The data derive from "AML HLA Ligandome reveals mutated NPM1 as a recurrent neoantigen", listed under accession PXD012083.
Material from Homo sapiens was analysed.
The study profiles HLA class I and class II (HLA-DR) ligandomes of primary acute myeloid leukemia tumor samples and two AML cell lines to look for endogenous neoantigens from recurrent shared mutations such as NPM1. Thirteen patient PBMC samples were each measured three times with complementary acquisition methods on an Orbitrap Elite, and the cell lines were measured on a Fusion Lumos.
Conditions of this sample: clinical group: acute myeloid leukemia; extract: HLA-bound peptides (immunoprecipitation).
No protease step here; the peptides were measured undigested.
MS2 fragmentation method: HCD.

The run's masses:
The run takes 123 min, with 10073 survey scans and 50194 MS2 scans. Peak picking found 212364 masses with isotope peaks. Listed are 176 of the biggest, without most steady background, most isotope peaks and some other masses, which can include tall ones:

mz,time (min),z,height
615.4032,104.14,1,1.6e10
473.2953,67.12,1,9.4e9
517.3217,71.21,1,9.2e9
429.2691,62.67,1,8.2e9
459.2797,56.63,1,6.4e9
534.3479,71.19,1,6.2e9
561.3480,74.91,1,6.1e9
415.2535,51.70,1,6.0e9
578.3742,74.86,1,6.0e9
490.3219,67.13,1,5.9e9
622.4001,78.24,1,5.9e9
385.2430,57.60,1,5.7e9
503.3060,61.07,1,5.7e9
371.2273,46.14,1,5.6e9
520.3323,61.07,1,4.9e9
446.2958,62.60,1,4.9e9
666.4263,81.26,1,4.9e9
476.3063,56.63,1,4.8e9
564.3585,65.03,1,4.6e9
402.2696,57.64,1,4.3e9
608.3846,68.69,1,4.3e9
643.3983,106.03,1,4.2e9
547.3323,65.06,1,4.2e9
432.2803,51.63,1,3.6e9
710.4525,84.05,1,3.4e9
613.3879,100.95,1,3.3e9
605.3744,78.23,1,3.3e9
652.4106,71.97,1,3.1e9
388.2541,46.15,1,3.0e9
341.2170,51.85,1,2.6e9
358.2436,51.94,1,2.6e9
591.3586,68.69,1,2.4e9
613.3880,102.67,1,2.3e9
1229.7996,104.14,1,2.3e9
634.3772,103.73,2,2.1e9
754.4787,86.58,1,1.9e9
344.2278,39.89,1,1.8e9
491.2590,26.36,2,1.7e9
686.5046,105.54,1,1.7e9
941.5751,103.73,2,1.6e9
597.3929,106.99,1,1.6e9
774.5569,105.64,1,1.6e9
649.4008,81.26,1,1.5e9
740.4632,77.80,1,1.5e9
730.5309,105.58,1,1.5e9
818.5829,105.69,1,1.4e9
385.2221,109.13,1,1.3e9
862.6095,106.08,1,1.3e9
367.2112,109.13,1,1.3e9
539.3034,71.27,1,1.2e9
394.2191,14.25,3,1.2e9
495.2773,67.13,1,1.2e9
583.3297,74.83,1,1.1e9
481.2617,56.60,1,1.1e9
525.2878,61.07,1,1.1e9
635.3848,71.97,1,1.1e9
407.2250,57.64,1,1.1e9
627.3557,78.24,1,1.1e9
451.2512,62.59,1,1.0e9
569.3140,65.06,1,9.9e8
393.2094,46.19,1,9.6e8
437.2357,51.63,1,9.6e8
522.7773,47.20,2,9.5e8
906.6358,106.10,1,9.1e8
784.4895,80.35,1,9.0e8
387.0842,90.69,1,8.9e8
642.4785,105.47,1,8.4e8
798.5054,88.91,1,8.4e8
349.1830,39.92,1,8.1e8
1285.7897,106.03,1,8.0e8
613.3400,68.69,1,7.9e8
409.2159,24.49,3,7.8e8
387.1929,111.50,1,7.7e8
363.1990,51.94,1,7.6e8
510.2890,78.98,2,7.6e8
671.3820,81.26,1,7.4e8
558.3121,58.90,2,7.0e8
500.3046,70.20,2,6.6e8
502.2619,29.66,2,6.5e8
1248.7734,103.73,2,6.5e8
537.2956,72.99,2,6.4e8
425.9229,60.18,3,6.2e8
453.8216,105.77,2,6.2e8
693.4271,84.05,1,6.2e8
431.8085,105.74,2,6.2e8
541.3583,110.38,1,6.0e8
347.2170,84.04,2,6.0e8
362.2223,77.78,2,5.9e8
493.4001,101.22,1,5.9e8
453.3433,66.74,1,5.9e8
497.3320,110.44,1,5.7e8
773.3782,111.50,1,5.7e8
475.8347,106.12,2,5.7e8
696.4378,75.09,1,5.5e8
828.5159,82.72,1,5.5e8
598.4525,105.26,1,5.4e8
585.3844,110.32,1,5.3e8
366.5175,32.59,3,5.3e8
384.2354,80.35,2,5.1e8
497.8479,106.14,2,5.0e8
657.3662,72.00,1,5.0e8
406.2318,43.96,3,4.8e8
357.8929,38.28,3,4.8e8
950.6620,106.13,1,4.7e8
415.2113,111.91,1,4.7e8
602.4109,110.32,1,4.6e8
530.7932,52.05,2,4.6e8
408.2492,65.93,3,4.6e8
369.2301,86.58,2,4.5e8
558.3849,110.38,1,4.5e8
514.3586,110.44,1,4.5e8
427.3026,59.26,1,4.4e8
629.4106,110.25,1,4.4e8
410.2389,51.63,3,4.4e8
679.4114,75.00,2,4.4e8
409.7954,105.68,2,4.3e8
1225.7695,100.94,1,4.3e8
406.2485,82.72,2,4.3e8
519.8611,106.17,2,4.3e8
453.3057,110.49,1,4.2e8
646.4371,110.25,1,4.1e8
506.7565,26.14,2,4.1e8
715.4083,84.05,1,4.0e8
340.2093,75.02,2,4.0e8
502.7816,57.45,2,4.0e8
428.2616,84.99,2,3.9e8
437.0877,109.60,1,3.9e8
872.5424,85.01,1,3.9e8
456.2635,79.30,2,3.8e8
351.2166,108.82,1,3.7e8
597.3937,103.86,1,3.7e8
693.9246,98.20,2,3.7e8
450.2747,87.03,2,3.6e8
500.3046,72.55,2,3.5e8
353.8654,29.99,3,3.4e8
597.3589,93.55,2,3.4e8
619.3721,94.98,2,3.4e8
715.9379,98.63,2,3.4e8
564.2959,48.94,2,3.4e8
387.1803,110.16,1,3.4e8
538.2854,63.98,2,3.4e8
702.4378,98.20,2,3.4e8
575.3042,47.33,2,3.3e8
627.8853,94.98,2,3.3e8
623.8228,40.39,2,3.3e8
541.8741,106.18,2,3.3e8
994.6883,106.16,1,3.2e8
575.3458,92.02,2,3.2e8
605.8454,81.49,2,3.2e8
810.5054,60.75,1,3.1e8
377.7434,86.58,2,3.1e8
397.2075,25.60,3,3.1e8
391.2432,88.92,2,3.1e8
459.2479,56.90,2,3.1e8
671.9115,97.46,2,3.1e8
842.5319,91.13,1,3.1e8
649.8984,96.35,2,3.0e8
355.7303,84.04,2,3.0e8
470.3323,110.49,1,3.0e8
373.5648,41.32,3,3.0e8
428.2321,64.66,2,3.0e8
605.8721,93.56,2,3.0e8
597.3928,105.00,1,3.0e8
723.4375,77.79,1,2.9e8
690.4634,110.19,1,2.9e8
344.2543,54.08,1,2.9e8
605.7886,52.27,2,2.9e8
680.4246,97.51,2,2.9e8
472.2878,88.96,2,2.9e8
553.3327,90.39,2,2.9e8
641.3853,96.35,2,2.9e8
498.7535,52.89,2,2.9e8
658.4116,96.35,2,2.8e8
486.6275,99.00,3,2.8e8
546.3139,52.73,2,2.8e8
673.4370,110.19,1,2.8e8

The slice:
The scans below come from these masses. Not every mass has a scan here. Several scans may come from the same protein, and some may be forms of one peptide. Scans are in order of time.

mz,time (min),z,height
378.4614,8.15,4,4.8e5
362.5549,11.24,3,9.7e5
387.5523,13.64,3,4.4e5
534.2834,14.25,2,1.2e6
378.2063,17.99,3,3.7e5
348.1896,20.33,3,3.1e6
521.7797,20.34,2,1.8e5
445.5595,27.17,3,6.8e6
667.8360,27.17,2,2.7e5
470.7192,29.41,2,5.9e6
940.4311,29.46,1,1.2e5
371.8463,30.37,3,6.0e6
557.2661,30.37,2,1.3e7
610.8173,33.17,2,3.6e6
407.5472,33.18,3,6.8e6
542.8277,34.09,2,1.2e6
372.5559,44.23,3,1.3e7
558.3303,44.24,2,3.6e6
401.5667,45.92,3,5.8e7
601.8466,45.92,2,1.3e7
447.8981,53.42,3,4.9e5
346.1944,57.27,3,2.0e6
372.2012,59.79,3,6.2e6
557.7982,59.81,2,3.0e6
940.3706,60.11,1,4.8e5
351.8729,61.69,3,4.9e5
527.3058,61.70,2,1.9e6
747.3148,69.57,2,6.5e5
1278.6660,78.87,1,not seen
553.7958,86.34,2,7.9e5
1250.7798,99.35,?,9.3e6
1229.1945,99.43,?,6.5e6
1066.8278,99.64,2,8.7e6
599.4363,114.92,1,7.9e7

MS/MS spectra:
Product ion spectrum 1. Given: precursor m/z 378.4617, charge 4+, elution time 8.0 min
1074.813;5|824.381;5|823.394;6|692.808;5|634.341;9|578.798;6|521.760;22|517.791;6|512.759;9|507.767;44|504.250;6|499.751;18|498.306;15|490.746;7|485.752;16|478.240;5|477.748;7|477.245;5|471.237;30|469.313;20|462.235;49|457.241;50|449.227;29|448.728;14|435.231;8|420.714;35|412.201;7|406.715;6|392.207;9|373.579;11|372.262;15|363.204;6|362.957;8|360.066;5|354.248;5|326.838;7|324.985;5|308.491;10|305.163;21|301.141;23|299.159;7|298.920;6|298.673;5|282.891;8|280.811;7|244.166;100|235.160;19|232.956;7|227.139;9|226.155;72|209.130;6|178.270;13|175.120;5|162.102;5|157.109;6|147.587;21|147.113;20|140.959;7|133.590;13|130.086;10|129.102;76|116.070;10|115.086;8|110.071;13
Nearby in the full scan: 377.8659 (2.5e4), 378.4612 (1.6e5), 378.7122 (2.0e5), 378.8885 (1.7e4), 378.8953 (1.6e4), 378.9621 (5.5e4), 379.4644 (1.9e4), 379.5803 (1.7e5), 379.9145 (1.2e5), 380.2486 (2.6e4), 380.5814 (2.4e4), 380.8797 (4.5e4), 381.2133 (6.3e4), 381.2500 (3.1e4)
Proposed peptide: RHGFREGTTPKPK [99%]
Protein: Large ribosomal subunit protein eL37 (RPL37, P61927)
What each peak is: 147.113 [y1], 244.166 [y2], 372.262 [y3], 469.313 [y4], 235.160 [y4 2+], 157.109 [y4 3+], 147.587 [b2 2+], 392.207 [b6 2+], 420.714 [b7 2+], 280.811 [b7 3+], 471.237 [b8 2+], 521.760 [b9 2+], 634.341 [b11 2+], 129.102 [y1-H2O], 130.086 [y1-NH3], 226.155 [y2-H2O], 227.139 [y2-NH3], 354.248 [y3-H2O], 823.394 [b7-NH3], 412.201 [b7-NH3 2+], 462.235 [b8-H2O 2+], 512.759 [b9-H2O 2+], 110.071 [imm(H)]

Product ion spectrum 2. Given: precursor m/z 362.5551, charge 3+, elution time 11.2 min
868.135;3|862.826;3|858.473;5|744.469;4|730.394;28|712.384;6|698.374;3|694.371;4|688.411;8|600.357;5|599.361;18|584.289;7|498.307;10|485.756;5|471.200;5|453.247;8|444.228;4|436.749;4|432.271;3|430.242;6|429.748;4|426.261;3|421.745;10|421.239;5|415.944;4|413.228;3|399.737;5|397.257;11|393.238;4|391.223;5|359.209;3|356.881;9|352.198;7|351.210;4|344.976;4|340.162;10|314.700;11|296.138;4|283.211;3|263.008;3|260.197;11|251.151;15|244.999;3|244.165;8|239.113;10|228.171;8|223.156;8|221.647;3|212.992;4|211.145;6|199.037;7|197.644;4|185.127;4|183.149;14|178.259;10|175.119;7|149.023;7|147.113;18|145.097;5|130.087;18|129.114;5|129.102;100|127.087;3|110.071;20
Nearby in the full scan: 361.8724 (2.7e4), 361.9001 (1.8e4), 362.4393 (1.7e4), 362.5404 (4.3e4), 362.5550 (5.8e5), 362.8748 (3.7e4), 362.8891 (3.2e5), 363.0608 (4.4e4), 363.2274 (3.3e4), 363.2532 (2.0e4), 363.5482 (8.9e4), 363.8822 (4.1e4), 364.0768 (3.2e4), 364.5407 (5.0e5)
Proposed peptide: KVKMTTHLK [99%]
Protein: Small ubiquitin-related modifier 1 (SUMO1, P63165)
What each peak is: 147.113 [y1], 260.197 [y2], 397.257 [y3], 498.307 [y4], 730.394 [y6], 429.748 [y7 2+], 228.171 [b2], 129.102 [y1-H2O], 130.087 [y1-NH3], 712.384 [y6-H2O], 421.239 [y7-NH3 2+], 211.145 [b2-NH3], 356.881 [precursor-NH3 3+], 340.162 [int TTH], 352.198 [int THL], 359.209 [int VKM], 453.247 [int TTHL], 471.200 [int MTTH], 110.071 [imm(H)]

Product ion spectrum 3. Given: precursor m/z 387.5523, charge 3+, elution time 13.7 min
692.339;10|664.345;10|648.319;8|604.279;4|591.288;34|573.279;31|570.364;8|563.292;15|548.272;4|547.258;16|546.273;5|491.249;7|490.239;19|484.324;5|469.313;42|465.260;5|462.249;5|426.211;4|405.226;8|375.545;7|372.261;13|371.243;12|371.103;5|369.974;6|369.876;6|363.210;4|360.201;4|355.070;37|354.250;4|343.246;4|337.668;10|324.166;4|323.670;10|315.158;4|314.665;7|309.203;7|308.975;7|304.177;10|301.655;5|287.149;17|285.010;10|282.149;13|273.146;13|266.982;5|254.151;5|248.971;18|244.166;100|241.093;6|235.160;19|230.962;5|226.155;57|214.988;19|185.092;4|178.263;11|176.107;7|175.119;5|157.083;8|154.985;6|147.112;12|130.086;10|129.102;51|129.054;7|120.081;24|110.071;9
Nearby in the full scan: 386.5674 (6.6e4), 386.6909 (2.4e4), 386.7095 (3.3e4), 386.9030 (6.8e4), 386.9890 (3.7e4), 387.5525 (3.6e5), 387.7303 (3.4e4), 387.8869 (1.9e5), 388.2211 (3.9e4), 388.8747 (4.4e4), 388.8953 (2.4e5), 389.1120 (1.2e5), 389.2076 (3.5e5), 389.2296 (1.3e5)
Against scan 1, the neutral mass is about 350.18 Da lighter. The peaks in common include that scan's y1, y2, y3, y4 and y4 2+.
Proposed peptide: FREGTTPKPK [99%]
Protein: Large ribosomal subunit protein eL37 (RPL37, P61927)
What each peak is: 147.112 [y1], 244.166 [y2], 372.261 [y3], 469.313 [y4], 235.160 [y4 2+], 570.364 [y5], 304.177 [b2], 490.239 [b4], 591.288 [b5], 692.339 [b6], 129.102 [y1-H2O], 130.086 [y1-NH3], 226.155 [y2-H2O], 354.250 [y3-H2O], 287.149 [b2-NH3], 573.279 [b5-H2O], 337.668 [b6-H2O 2+], 405.226 [a3], 462.249 [a4], 563.292 [a5], 664.345 [a6], 120.081 [imm(F)]

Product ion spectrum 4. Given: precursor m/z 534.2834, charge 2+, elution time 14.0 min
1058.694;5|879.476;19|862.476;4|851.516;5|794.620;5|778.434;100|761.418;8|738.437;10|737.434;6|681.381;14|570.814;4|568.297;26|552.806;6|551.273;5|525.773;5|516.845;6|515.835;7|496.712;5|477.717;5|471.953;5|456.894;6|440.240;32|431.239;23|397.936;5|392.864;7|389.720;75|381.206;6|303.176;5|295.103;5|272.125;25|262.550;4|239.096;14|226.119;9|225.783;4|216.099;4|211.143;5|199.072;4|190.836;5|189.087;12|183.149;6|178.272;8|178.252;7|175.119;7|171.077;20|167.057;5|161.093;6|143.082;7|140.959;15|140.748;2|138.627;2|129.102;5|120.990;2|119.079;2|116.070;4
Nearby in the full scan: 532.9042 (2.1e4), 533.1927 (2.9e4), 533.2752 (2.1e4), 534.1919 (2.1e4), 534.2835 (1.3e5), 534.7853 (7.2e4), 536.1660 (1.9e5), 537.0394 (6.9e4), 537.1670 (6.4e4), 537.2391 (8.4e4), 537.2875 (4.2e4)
Proposed peptide: STTPLQHQR [99%]
Protein: Mis18-binding protein 1 (MIS18BP1, Q6P0N0)
What each peak is: 175.119 [y1], 303.176 [y2], 440.240 [y3], 568.297 [y4], 681.381 [y5], 778.434 [y6], 389.720 [y6 2+], 879.476 [y7], 189.087 [b2], 551.273 [y4-NH3], 381.206 [y6-NH3 2+], 431.239 [y7-H2O 2+], 171.077 [b2-H2O], 272.125 [b3-H2O], 161.093 [a2], 525.773 [precursor-NH3 2+], 183.149 [int PL-CO], 211.143 [int PL]

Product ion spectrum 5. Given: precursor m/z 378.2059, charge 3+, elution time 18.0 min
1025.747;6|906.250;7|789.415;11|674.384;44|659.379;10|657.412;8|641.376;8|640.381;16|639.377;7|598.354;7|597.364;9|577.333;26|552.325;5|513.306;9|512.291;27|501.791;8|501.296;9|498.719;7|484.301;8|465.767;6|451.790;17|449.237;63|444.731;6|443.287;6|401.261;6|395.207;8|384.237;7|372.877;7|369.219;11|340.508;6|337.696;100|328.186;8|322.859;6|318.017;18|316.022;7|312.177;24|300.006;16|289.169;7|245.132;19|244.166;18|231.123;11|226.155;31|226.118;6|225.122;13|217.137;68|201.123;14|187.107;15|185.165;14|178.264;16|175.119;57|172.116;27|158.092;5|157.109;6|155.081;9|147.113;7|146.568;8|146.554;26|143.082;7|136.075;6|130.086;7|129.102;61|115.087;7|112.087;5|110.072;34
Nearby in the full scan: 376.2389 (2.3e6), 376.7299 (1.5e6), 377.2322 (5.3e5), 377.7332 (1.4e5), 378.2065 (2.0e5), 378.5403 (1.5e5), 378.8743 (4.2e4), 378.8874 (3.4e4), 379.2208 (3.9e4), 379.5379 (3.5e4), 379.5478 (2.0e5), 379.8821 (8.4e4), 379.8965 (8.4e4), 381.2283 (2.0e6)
Proposed peptide: MLVDPKHHR [99%]
Protein: Vigilin (HDLBP, Q00341)
What each peak is: 175.119 [y1], 312.177 [y2], 449.237 [y3], 225.122 [y3 2+], 577.333 [y4], 289.169 [y4 2+], 674.384 [y5], 337.696 [y5 2+], 789.415 [y6], 395.207 [y6 2+], 245.132 [b2], 157.109 [y1-H2O], 158.092 [y1-NH3], 217.137 [a2], 226.155 [int PK], 328.186 [int LVD], 110.072 [imm(H)], 112.087 [imm(R-NH3)]

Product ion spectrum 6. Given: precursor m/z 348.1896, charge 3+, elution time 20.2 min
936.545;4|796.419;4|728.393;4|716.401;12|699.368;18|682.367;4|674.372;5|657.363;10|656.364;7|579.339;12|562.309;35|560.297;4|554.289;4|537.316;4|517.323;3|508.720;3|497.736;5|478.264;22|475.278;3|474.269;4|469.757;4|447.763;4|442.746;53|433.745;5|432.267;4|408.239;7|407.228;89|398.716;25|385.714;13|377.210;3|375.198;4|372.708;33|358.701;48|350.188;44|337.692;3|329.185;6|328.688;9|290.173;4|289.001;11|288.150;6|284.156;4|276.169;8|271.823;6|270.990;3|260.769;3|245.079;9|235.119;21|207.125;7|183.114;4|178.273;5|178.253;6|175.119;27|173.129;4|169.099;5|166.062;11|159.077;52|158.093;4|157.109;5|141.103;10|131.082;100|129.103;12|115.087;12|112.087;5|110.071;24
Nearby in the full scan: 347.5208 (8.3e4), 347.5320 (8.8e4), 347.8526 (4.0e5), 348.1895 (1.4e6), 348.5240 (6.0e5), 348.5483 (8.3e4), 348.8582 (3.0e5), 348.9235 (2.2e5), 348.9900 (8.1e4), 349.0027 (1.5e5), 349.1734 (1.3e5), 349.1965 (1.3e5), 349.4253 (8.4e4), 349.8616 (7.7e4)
Proposed peptide: SAAPHFRTR [99%]
Protein: EEF1A lysine methyltransferase 4 (EEF1AKMT4, P0DPD7)
What each peak is: 175.119 [y1], 276.169 [y2], 432.267 [y3], 579.339 [y4], 290.173 [y4 2+], 716.401 [y5], 358.701 [y5 2+], 407.228 [y6 2+], 271.823 [y6 3+], 442.746 [y7 2+], 478.264 [y8 2+], 159.077 [b2], 157.109 [y1-H2O], 158.093 [y1-NH3], 562.309 [y4-NH3], 699.368 [y5-NH3], 350.188 [y5-NH3 2+], 796.419 [y6-NH3], 398.716 [y6-NH3 2+], 433.745 [y7-H2O 2+], 469.757 [y8-NH3 2+], 375.198 [b7-H2O 2+], 131.082 [a2], 141.103 [int AP-CO], 169.099 [int AP], 207.125 [int PH-CO], 235.119 [int PH], 110.071 [imm(H)], 112.087 [imm(R-NH3)]

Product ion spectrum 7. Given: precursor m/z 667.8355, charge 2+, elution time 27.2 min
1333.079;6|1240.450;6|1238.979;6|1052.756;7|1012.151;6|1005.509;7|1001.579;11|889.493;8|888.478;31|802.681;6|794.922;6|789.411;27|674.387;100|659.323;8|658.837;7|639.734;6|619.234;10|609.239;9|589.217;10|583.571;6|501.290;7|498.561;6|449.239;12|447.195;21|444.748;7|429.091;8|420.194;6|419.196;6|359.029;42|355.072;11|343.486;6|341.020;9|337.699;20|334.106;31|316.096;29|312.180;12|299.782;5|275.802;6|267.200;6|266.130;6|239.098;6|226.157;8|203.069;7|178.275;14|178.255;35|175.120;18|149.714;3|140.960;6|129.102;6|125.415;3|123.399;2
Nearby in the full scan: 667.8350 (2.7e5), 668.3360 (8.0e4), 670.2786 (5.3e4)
Compared with scan 5, the neutral mass is about 202.06 Da heavier. Recurring here: scan 5's y1, y2, y3, y5, y5 2+ and y6. Moved by the same mass: that scan's b2 to 447.195 (b4 here).
Proposed peptide: DSMLVDPKHHR [99%]
Protein: Vigilin (HDLBP, Q00341)
What each peak is: 175.120 [y1], 312.180 [y2], 449.239 [y3], 674.387 [y5], 337.699 [y5 2+], 789.411 [y6], 888.478 [y7], 444.748 [y7 2+], 1001.579 [y8], 501.290 [y8 2+], 203.069 [b2], 334.106 [b3], 447.195 [b4], 316.096 [b3-H2O], 419.196 [a4], 658.837 [precursor-H2O 2+], 659.323 [precursor-NH3 2+], 226.157 [int PK]

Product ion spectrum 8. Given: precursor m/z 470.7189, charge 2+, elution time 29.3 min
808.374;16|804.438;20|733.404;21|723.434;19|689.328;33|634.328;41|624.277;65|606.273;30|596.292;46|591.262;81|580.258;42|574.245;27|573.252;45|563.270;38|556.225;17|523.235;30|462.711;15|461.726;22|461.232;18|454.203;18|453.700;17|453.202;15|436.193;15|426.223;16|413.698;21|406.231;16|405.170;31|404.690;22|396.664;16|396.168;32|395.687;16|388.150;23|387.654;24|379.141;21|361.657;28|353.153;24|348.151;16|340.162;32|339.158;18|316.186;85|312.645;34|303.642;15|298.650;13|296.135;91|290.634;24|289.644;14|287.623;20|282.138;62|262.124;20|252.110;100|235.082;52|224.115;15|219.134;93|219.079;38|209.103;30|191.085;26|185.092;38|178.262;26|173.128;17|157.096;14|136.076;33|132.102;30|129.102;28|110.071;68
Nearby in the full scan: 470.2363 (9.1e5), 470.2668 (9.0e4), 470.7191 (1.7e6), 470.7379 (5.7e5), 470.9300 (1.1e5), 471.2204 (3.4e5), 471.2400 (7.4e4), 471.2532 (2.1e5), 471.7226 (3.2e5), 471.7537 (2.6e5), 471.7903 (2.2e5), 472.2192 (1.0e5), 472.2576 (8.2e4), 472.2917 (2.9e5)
Proposed peptide: NHTTHMSL [99%]
Protein: Mitogen-activated protein kinase kinase kinase 20 (MAP3K20, Q9NYL2)
What each peak is: 132.102 [y1], 219.134 [y2], 689.328 [y6], 413.698 [y7 2+], 252.110 [b2], 353.153 [b3], 454.203 [b4], 591.262 [b5], 296.135 [b5 2+], 361.657 [b6 2+], 405.170 [b7 2+], 808.374 [y7-H2O], 404.690 [y7-H2O 2+], 235.082 [b2-NH3], 436.193 [b4-H2O], 573.252 [b5-H2O], 574.245 [b5-NH3], 287.623 [b5-NH3 2+], 396.168 [b7-H2O 2+], 396.664 [b7-NH3 2+], 224.115 [a2], 563.270 [a5], 191.085 [int MS-CO], 219.079 [int MS], 340.162 [int HTT], 110.071 [imm(H)]

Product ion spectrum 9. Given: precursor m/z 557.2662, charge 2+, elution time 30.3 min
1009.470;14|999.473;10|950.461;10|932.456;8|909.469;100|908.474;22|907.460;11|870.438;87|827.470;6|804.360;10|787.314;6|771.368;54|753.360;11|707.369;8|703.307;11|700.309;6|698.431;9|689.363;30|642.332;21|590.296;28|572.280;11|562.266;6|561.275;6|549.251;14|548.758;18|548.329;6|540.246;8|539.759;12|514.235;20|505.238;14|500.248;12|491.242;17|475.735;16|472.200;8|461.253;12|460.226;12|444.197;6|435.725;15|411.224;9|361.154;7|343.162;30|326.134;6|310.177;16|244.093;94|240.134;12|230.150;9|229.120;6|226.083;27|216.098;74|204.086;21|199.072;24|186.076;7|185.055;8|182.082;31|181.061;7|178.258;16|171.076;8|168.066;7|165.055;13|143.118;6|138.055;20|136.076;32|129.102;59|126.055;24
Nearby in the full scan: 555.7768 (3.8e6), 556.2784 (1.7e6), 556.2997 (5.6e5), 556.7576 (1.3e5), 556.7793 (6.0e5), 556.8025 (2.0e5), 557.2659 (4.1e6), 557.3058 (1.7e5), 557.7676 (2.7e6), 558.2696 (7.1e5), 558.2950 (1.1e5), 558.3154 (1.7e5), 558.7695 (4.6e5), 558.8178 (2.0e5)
Proposed peptide: NEVEKCTKY [99%]
Protein: Vigilin (HDLBP, Q00341)
What each peak is: 182.082 [y1], 310.177 [y2], 411.224 [y3], 514.235 [y4], 642.332 [y5], 771.368 [y6], 870.438 [y7], 435.725 [y7 2+], 999.473 [y8], 500.248 [y8 2+], 244.093 [b2], 343.162 [b3], 472.200 [b4], 703.307 [b6], 804.360 [b7], 932.456 [b8], 753.360 [y6-H2O], 491.242 [y8-H2O 2+], 226.083 [b2-H2O], 326.134 [b3-NH3], 216.098 [a2], 548.758 [precursor-NH3 2+], 229.120 [int EV], 230.150 [int TK], 361.154 [int EKC], 460.226 [int VEKC], 461.253 [int KCTK], 136.076 [imm(Y)]

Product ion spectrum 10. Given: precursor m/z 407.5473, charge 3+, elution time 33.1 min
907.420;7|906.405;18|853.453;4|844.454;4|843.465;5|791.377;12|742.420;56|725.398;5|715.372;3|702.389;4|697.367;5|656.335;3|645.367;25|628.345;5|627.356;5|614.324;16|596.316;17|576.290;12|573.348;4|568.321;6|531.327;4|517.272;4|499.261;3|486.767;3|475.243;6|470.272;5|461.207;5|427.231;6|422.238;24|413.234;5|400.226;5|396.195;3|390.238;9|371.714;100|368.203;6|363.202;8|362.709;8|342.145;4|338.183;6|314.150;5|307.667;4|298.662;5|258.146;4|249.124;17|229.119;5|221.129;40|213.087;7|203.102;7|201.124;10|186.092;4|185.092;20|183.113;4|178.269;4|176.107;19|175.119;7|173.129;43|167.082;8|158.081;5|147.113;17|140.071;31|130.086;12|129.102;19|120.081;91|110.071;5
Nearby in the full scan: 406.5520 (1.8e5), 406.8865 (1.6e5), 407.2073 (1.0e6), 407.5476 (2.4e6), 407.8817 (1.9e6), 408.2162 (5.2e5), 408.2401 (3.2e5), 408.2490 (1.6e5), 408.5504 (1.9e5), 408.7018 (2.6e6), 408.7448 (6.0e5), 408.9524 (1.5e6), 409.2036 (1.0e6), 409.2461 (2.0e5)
Proposed peptide: ETFTPNRVEK [99%]
Protein: Mis18-binding protein 1 (MIS18BP1, Q6P0N0)
What each peak is: 147.113 [y1], 531.327 [y4], 645.367 [y5], 742.420 [y6], 371.714 [y6 2+], 843.465 [y7], 422.238 [y7 2+], 129.102 [y1-H2O], 130.086 [y1-NH3], 258.146 [y2-H2O], 627.356 [y5-H2O], 628.345 [y5-NH3], 725.398 [y6-NH3], 362.709 [y6-H2O 2+], 363.202 [y6-NH3 2+], 413.234 [y7-H2O 2+], 486.767 [y8-H2O 2+], 213.087 [b2-H2O], 461.207 [b4-H2O], 203.102 [a2], 221.129 [int TF-CO], 229.119 [int VE], 249.124 [int TF], 368.203 [int PNR], 499.261 [int NRVE], 596.316 [int PNRVE], 120.081 [imm(F)]
Probable co-eluting peptide: TVIDSQTHYR/3 at m/z 407.21, with 175.119 [y1], 201.124 [b2], 338.183 [y2], 475.243 [y3], 576.290 [y4], 791.377 [y6], 906.405 [y7]

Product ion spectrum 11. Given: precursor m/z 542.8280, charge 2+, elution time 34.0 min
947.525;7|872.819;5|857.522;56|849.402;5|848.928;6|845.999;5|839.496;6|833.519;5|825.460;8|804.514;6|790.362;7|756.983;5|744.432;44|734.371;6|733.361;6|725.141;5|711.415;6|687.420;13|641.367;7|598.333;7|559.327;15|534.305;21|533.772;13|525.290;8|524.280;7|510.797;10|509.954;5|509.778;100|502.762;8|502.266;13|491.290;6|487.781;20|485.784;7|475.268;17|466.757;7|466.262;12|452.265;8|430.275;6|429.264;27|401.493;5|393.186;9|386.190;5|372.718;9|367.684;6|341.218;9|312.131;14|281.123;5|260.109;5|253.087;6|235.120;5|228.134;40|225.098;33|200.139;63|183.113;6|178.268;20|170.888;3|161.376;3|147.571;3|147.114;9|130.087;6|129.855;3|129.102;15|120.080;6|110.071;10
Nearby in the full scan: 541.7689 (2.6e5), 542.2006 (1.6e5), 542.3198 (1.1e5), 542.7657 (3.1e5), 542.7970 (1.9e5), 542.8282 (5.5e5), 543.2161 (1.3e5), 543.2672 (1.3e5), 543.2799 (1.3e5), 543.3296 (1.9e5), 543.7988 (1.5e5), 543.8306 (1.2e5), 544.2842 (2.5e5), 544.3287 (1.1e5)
Proposed peptide: NIIGKGGANIK [99%]
Protein: Vigilin (HDLBP, Q00341)
What each peak is: 147.114 [y1], 559.327 [y6], 687.420 [y7], 744.432 [y8], 372.718 [y8 2+], 857.522 [y9], 429.264 [y9 2+], 228.134 [b2], 341.218 [b3], 711.415 [b8], 825.460 [b9], 129.102 [y1-H2O], 130.087 [y1-NH3], 200.139 [a2]

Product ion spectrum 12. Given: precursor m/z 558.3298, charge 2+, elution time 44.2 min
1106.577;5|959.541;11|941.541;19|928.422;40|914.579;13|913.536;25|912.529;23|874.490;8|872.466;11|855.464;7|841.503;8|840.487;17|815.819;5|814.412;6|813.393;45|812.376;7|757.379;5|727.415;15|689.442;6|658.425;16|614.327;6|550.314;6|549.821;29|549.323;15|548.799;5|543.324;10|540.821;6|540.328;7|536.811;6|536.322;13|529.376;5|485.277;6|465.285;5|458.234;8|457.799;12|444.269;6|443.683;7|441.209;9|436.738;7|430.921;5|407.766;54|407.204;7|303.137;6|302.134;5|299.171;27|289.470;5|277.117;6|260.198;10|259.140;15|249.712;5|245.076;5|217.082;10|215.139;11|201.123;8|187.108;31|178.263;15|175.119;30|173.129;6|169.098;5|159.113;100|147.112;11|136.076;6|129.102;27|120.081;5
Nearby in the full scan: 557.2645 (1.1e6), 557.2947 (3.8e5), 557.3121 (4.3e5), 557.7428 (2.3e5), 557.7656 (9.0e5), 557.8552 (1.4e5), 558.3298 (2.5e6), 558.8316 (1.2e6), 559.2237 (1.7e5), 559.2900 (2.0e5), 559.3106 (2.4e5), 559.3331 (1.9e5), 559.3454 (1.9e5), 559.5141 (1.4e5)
Proposed peptide: SVDRVGLITR [99%]
Protein: Nitric oxide synthase-interacting protein (NOSIP, Q9Y314)
What each peak is: 175.119 [y1], 658.425 [y6], 407.766 [y7 2+], 187.108 [b2], 302.134 [b3], 458.234 [b4], 614.327 [b6], 727.415 [b7], 840.487 [b8], 941.541 [b9], 259.140 [y2-NH3], 912.529 [y8-NH3], 169.098 [b2-H2O], 441.209 [b4-NH3], 159.113 [a2], 549.323 [precursor-H2O 2+], 549.821 [precursor-NH3 2+], 215.139 [int IT], 913.536 [y8-NH3 isotope]

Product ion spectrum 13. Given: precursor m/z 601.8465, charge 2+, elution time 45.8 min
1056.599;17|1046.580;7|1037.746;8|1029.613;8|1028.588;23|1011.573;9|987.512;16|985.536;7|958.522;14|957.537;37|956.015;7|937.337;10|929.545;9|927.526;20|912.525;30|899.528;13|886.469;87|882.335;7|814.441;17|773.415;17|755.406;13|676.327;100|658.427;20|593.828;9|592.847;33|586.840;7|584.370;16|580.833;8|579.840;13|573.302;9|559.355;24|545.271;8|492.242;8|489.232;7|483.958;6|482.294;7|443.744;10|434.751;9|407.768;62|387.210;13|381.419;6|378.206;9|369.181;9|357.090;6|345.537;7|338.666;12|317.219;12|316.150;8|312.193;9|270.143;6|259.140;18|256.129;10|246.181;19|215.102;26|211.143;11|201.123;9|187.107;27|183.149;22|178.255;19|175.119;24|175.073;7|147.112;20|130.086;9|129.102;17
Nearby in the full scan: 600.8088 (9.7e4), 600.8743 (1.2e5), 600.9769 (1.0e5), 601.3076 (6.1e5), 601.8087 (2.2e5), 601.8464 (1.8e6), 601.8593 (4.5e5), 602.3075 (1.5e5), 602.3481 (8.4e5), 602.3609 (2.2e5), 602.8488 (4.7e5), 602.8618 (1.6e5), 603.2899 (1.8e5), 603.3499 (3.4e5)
Relative to scan 12, the neutral mass is about 87.03 Da heavier. The peaks in common include that scan's y1, y6 and y7 2+. Shifted by that mass: scan 12's b4 to 545.271 (b5 here), b7 to 814.441 (b8 here), b8 to 927.526 (b9 here), b9 to 1028.588 (b10 here).
Proposed peptide: SSVDRVGLITR [99%]
Protein: Nitric oxide synthase-interacting protein (NOSIP, Q9Y314)
What each peak is: 175.119 [y1], 559.355 [y5], 658.427 [y6], 407.768 [y7 2+], 929.545 [y8], 175.073 [b2], 545.271 [b5], 814.441 [b8], 927.526 [b9], 1028.588 [b10], 259.140 [y2-NH3], 912.525 [y8-NH3], 256.129 [b3-H2O], 899.528 [a9], 592.847 [precursor-H2O 2+]

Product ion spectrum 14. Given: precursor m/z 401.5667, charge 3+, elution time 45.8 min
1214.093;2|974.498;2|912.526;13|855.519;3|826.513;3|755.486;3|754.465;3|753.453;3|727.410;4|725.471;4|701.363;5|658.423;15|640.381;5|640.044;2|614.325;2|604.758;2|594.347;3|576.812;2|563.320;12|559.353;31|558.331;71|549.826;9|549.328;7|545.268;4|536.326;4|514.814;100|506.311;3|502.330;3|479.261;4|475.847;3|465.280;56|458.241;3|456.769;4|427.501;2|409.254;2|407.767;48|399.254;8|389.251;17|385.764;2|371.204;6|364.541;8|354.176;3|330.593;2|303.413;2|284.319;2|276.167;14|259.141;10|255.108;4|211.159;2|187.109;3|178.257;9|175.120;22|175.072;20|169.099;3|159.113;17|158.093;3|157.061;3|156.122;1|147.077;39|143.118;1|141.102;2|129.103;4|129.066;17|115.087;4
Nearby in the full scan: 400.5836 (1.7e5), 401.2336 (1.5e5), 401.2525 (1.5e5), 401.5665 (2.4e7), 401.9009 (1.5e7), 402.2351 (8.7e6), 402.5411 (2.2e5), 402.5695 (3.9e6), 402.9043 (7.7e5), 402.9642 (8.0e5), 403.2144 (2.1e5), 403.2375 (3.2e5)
Same neutral mass as scan 13, in a different charge state and at about the same time. Recurring here: that scan's b2, b5, y1, y5, y6 and y7 2+.
Proposed peptide: SSVDRVGLITR [99%]
Protein: Nitric oxide synthase-interacting protein (NOSIP, Q9Y314)
What each peak is: 175.120 [y1], 276.167 [y2], 389.251 [y3], 502.330 [y4], 559.353 [y5], 658.423 [y6], 407.767 [y7 2+], 465.280 [y8 2+], 514.814 [y9 2+], 558.331 [y10 2+], 175.072 [b2], 545.268 [b5], 701.363 [b7], 158.093 [y1-NH3], 259.141 [y2-NH3], 399.254 [y7-NH3 2+], 912.526 [y8-NH3], 456.769 [y8-NH3 2+], 549.328 [y10-H2O 2+], 157.061 [b2-H2O], 147.077 [a2], 159.113 [int SV-CO], 169.099 [int SV-H2O], 187.109 [int SV], 371.204 [int VDR], 549.826 [y10-H2O 2+ isotope]

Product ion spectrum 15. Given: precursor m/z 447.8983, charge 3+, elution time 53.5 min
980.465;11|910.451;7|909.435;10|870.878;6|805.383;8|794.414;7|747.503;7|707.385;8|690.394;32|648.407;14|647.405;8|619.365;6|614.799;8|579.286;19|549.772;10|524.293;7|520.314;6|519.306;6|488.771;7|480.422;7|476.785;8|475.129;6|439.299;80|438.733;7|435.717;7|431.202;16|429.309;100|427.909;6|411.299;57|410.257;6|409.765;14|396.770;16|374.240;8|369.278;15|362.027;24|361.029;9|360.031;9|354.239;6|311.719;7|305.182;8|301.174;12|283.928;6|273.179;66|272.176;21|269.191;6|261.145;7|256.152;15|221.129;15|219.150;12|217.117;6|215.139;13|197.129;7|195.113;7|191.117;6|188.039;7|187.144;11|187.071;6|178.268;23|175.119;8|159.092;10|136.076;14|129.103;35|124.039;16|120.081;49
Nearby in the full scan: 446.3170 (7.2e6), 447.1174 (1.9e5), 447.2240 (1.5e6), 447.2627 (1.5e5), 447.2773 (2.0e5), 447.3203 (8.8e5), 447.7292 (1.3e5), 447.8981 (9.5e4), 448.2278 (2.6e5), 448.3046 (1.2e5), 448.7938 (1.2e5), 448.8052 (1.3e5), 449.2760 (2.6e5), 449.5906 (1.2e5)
Proposed peptide: ITFADSKFQER [99%]
Protein: Zinc finger protein 576 (ZNF576, Q9H609)
What each peak is: 175.119 [y1], 579.286 [y4], 707.385 [y5], 794.414 [y6], 909.435 [y7], 980.465 [y8], 614.799 [y10 2+], 215.139 [b2], 910.451 [b8], 197.129 [b2-H2O], 187.144 [a2], 120.081 [imm(F)]

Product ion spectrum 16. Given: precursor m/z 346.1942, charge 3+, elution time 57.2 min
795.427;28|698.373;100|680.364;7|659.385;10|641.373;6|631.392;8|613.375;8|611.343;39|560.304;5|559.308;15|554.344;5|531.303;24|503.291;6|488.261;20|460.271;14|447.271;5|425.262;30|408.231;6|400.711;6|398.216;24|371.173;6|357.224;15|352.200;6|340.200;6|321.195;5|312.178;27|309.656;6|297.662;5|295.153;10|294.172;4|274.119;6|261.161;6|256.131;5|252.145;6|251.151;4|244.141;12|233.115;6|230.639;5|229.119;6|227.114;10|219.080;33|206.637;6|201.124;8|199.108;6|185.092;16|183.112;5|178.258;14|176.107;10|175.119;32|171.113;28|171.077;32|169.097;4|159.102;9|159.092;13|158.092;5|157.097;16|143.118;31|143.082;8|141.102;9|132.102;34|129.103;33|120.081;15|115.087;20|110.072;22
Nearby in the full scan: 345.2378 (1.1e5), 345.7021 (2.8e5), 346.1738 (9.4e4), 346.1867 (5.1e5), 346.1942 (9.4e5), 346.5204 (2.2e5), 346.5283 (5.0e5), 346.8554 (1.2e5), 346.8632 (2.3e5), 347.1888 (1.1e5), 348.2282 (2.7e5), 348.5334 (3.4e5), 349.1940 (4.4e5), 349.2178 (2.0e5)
Proposed peptide: VAAPSWLHR [99%]
Protein: Vigilin (HDLBP, Q00341)
What each peak is: 175.119 [y1], 312.178 [y2], 425.262 [y3], 611.343 [y4], 698.373 [y5], 795.427 [y6], 398.216 [y6 2+], 171.113 [b2], 158.092 [y1-NH3], 295.153 [y2-NH3], 297.662 [y4-NH3 2+], 680.364 [y5-H2O], 321.195 [b4-H2O], 143.118 [a2], 115.087 [int AA-CO], 141.102 [int AP-CO], 143.082 [int AA], 157.097 [int PS-CO], 169.097 [int AP], 185.092 [int PS], 251.151 [int LH], 256.131 [int APS], 274.119 [int SW], 371.173 [int PSW], 110.072 [imm(H)], 159.092 [imm(W)]

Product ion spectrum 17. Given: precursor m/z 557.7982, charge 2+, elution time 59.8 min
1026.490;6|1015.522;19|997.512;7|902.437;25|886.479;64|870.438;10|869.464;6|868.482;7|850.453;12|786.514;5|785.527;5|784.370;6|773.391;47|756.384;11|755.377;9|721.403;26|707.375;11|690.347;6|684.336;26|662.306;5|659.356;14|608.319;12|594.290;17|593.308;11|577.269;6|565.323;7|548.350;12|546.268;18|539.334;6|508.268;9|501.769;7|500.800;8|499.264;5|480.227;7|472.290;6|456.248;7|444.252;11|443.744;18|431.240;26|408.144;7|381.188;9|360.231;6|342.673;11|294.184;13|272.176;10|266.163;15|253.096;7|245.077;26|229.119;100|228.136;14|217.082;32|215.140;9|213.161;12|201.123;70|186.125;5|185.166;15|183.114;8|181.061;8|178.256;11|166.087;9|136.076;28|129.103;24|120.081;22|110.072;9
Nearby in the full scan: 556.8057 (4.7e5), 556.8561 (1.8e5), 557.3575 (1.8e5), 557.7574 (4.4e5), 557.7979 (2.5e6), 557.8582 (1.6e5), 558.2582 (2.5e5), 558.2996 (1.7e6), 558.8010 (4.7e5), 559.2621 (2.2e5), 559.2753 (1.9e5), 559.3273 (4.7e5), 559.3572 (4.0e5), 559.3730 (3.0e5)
Proposed peptide: VEINIDHKF [99%]
Protein: Vigilin (HDLBP, Q00341)
What each peak is: 166.087 [y1], 294.184 [y2], 431.240 [y3], 546.268 [y4], 659.356 [y5], 773.391 [y6], 886.479 [y7], 443.744 [y7 2+], 1015.522 [y8], 508.268 [y8 2+], 229.119 [b2], 456.248 [b4], 755.377 [y6-H2O], 868.482 [y7-H2O], 869.464 [y7-NH3], 997.512 [y8-H2O], 499.264 [y8-H2O 2+], 201.123 [a2], 228.136 [int IN], 253.096 [int DH], 266.163 [int HK], 381.188 [int DHK], 110.072 [imm(H)], 120.081 [imm(F)]

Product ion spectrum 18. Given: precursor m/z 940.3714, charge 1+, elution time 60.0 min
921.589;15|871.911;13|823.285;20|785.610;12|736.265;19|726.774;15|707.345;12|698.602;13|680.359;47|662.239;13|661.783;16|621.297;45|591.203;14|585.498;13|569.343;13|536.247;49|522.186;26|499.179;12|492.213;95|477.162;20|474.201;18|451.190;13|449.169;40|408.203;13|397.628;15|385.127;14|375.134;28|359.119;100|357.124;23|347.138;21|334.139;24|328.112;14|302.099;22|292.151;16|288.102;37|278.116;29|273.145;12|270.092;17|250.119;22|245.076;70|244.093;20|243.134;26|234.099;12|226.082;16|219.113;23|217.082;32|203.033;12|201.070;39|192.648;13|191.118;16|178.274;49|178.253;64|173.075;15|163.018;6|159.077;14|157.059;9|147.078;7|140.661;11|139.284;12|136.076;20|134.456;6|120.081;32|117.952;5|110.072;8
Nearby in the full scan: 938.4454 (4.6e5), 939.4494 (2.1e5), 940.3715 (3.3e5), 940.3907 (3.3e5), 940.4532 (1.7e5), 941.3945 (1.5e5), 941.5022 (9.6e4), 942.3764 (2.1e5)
Proposed peptide: FADDPCSSV [99%]
Protein: Catenin alpha-1 (CTNNA1, P35221) (or a close relative)
What each peak is: 292.151 [y3], 492.213 [y5], 219.113 [b2], 334.139 [b3], 449.169 [b4], 736.265 [b7], 823.285 [b8], 474.201 [y5-H2O], 191.118 [a2], 270.092 [int PCS-H2O], 288.102 [int PCS], 302.099 [int ADD], 328.112 [int DDP], 375.134 [int PCSS], 120.081 [imm(F)]

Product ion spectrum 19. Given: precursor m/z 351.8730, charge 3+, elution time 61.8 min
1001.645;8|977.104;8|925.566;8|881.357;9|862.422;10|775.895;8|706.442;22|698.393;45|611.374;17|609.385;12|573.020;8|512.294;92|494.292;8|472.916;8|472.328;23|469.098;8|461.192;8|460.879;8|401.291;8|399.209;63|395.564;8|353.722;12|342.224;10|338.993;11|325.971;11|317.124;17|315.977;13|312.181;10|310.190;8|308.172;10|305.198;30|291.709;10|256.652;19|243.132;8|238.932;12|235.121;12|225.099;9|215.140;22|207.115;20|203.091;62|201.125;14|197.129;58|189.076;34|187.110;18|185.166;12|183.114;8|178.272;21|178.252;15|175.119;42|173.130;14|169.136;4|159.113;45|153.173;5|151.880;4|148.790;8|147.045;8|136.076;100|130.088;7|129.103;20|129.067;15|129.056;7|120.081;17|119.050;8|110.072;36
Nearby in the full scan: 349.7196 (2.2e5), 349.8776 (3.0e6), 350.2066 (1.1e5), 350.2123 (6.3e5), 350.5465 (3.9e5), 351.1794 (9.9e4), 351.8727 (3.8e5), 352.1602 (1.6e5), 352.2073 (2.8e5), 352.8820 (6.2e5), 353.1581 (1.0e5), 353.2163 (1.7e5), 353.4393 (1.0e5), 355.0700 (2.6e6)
Proposed peptide: EILSVLSHR [99%]
Protein: Mitogen-activated protein kinase kinase kinase 20 (MAP3K20, Q9NYL2)
What each peak is: 175.119 [y1], 312.181 [y2], 399.209 [y3], 512.294 [y4], 256.652 [y4 2+], 611.374 [y5], 698.393 [y6], 243.132 [b2], 494.292 [y4-H2O], 215.140 [a2], 110.072 [imm(H)]

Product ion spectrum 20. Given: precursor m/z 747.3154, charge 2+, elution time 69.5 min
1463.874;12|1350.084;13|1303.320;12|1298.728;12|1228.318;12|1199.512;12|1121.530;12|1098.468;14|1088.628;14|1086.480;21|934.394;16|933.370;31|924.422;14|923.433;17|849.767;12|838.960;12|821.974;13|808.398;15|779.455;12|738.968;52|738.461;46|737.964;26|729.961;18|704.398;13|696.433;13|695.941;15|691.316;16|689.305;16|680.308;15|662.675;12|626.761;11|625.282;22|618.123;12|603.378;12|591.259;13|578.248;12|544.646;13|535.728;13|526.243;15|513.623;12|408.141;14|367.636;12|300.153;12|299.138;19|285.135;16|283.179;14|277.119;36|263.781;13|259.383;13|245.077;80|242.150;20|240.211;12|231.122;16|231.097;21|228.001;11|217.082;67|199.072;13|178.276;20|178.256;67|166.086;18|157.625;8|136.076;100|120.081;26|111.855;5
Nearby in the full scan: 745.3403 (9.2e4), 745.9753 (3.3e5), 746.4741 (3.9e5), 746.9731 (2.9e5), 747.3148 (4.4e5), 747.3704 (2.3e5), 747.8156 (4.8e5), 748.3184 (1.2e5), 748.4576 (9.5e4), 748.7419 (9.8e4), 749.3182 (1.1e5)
Proposed peptide: DEYYDKHFTEF [99%]
Protein: V-type proton ATPase catalytic subunit A (ATP6V1A, P38606)
What each peak is: 166.086 [y1], 680.308 [y5], 808.398 [y6], 923.433 [y7], 1086.480 [y8], 625.282 [y9 2+], 245.077 [b2], 408.141 [b3], 1098.468 [b8], 1199.512 [b9], 277.119 [y2-H2O], 933.370 [b7-H2O], 591.259 [b9-H2O 2+], 217.082 [a2], 120.081 [imm(F)], 136.076 [imm(Y)]

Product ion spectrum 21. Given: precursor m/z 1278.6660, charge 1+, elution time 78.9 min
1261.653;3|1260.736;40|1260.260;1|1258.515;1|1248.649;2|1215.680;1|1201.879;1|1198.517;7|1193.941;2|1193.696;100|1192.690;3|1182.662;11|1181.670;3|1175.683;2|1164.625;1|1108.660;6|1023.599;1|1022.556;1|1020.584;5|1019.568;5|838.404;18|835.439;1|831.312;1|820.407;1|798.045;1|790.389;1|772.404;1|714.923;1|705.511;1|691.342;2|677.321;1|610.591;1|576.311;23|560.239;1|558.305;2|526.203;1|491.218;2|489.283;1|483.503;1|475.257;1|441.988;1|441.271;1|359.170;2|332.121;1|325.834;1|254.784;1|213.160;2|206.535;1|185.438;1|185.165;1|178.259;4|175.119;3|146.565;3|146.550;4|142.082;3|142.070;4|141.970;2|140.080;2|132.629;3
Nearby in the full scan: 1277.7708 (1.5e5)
Proposed peptide: IVIDFDSINSR [99%]
Protein: Deoxycytidylate deaminase (DCTD, P32321)
What each peak is: 175.119 [y1], 489.283 [y4], 576.311 [y5], 691.342 [y6], 838.404 [y7], 213.160 [b2], 441.271 [b4], 790.389 [b7], 558.305 [y5-H2O], 185.165 [a2], 1261.653 [precursor-NH3]

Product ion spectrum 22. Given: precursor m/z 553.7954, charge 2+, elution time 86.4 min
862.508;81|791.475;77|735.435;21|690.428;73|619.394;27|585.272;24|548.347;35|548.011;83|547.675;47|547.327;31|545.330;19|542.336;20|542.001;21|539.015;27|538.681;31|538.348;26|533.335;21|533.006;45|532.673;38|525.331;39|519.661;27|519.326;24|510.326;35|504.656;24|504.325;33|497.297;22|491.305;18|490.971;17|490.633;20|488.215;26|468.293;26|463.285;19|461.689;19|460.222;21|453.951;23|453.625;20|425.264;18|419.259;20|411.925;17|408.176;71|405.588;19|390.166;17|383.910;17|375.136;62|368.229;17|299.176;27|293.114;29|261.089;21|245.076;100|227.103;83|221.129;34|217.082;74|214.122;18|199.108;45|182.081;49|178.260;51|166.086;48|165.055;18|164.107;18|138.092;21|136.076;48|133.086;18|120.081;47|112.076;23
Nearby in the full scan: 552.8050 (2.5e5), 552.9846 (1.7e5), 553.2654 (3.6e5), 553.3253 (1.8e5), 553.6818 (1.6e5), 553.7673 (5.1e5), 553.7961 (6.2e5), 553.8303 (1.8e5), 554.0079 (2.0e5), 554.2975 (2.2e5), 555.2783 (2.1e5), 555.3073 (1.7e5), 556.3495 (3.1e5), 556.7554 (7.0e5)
Proposed peptide: DEATAARLLF [99%]
Protein: Deoxycytidylate deaminase (DCTD, P32321)
What each peak is: 166.086 [y1], 548.347 [y4], 619.394 [y5], 690.428 [y6], 791.475 [y7], 862.508 [y8], 245.076 [b2], 217.082 [a2], 120.081 [imm(F)]

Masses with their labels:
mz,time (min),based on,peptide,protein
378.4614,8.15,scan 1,RHGFREGTTPKPK,RPL37
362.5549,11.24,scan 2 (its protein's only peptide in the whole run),KVKMTTHLK,SUMO1 (rests on one peptide)
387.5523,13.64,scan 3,FREGTTPKPK,RPL37
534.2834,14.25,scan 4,STTPLQHQR,MIS18BP1
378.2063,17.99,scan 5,MLVDPKHHR,HDLBP
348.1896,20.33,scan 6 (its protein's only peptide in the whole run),SAAPHFRTR,EEF1AKMT4 (rests on one peptide)
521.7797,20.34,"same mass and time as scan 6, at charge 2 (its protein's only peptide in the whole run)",SAAPHFRTR,EEF1AKMT4 (rests on one peptide)
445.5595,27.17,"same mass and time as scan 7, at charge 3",DSMLVDPKHHR,HDLBP
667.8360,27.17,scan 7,DSMLVDPKHHR,HDLBP
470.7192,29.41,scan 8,NHTTHMSL,MAP3K20
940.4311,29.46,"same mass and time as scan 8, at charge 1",NHTTHMSL,MAP3K20
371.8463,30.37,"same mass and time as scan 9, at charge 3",NEVEKCTKY,HDLBP
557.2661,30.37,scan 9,NEVEKCTKY,HDLBP
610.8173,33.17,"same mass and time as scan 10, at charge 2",ETFTPNRVEK,MIS18BP1
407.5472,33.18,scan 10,ETFTPNRVEK,MIS18BP1
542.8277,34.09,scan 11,NIIGKGGANIK,HDLBP
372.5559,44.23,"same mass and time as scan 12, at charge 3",SVDRVGLITR,NOSIP
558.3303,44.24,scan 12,SVDRVGLITR,NOSIP
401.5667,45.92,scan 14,SSVDRVGLITR,NOSIP
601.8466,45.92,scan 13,SSVDRVGLITR,NOSIP
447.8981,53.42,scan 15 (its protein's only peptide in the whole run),ITFADSKFQER,ZNF576 (rests on one peptide)
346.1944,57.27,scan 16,VAAPSWLHR,HDLBP
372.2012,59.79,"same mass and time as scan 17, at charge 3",VEINIDHKF,HDLBP
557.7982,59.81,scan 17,VEINIDHKF,HDLBP
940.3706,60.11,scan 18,FADDPCSSV,CTNNA1 (or a close relative)
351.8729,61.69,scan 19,EILSVLSHR,MAP3K20
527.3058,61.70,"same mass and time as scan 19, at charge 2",EILSVLSHR,MAP3K20
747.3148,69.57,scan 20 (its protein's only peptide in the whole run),DEYYDKHFTEF,ATP6V1A (rests on one peptide)
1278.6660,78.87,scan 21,IVIDFDSINSR,DCTD
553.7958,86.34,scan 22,DEATAARLLF,DCTD
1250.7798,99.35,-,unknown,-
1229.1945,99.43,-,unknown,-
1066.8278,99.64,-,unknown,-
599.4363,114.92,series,"likely a PEG-type polymer or detergent, in a series with steps of C2H4O",-

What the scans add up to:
- Scans 1 and 3: 2 peptides of Large ribosomal subunit protein eL37 (RPL37, P61927). These scans cover residues 75-87 of its 97 residues.
- Scans 4 and 10: 2 peptides of Mis18-binding protein 1 (MIS18BP1, Q6P0N0). These scans cover residues 146-155 and 991-999 of its 1132 residues.
- Scans 5, 7, 9, 11, 16 and 17: 6 peptides of Vigilin (HDLBP, Q00341). These scans cover residues 369-377, 438-446, 561-569, 595-605 and 803-813 of its 1268 residues.
- Scans 8 and 19: 2 peptides of Mitogen-activated protein kinase kinase kinase 20 (MAP3K20, Q9NYL2). These scans cover residues 55-63 and 159-166 of its 800 residues.
- Scans 12, 13 and 14: 2 peptides of Nitric oxide synthase-interacting protein (NOSIP, Q9Y314). These scans cover residues 207-217 of its 301 residues.
- Scans 21 and 22: 2 peptides of Deoxycytidylate deaminase (DCTD, P32321). These scans cover residues 136-145 and 162-172 of its 178 residues.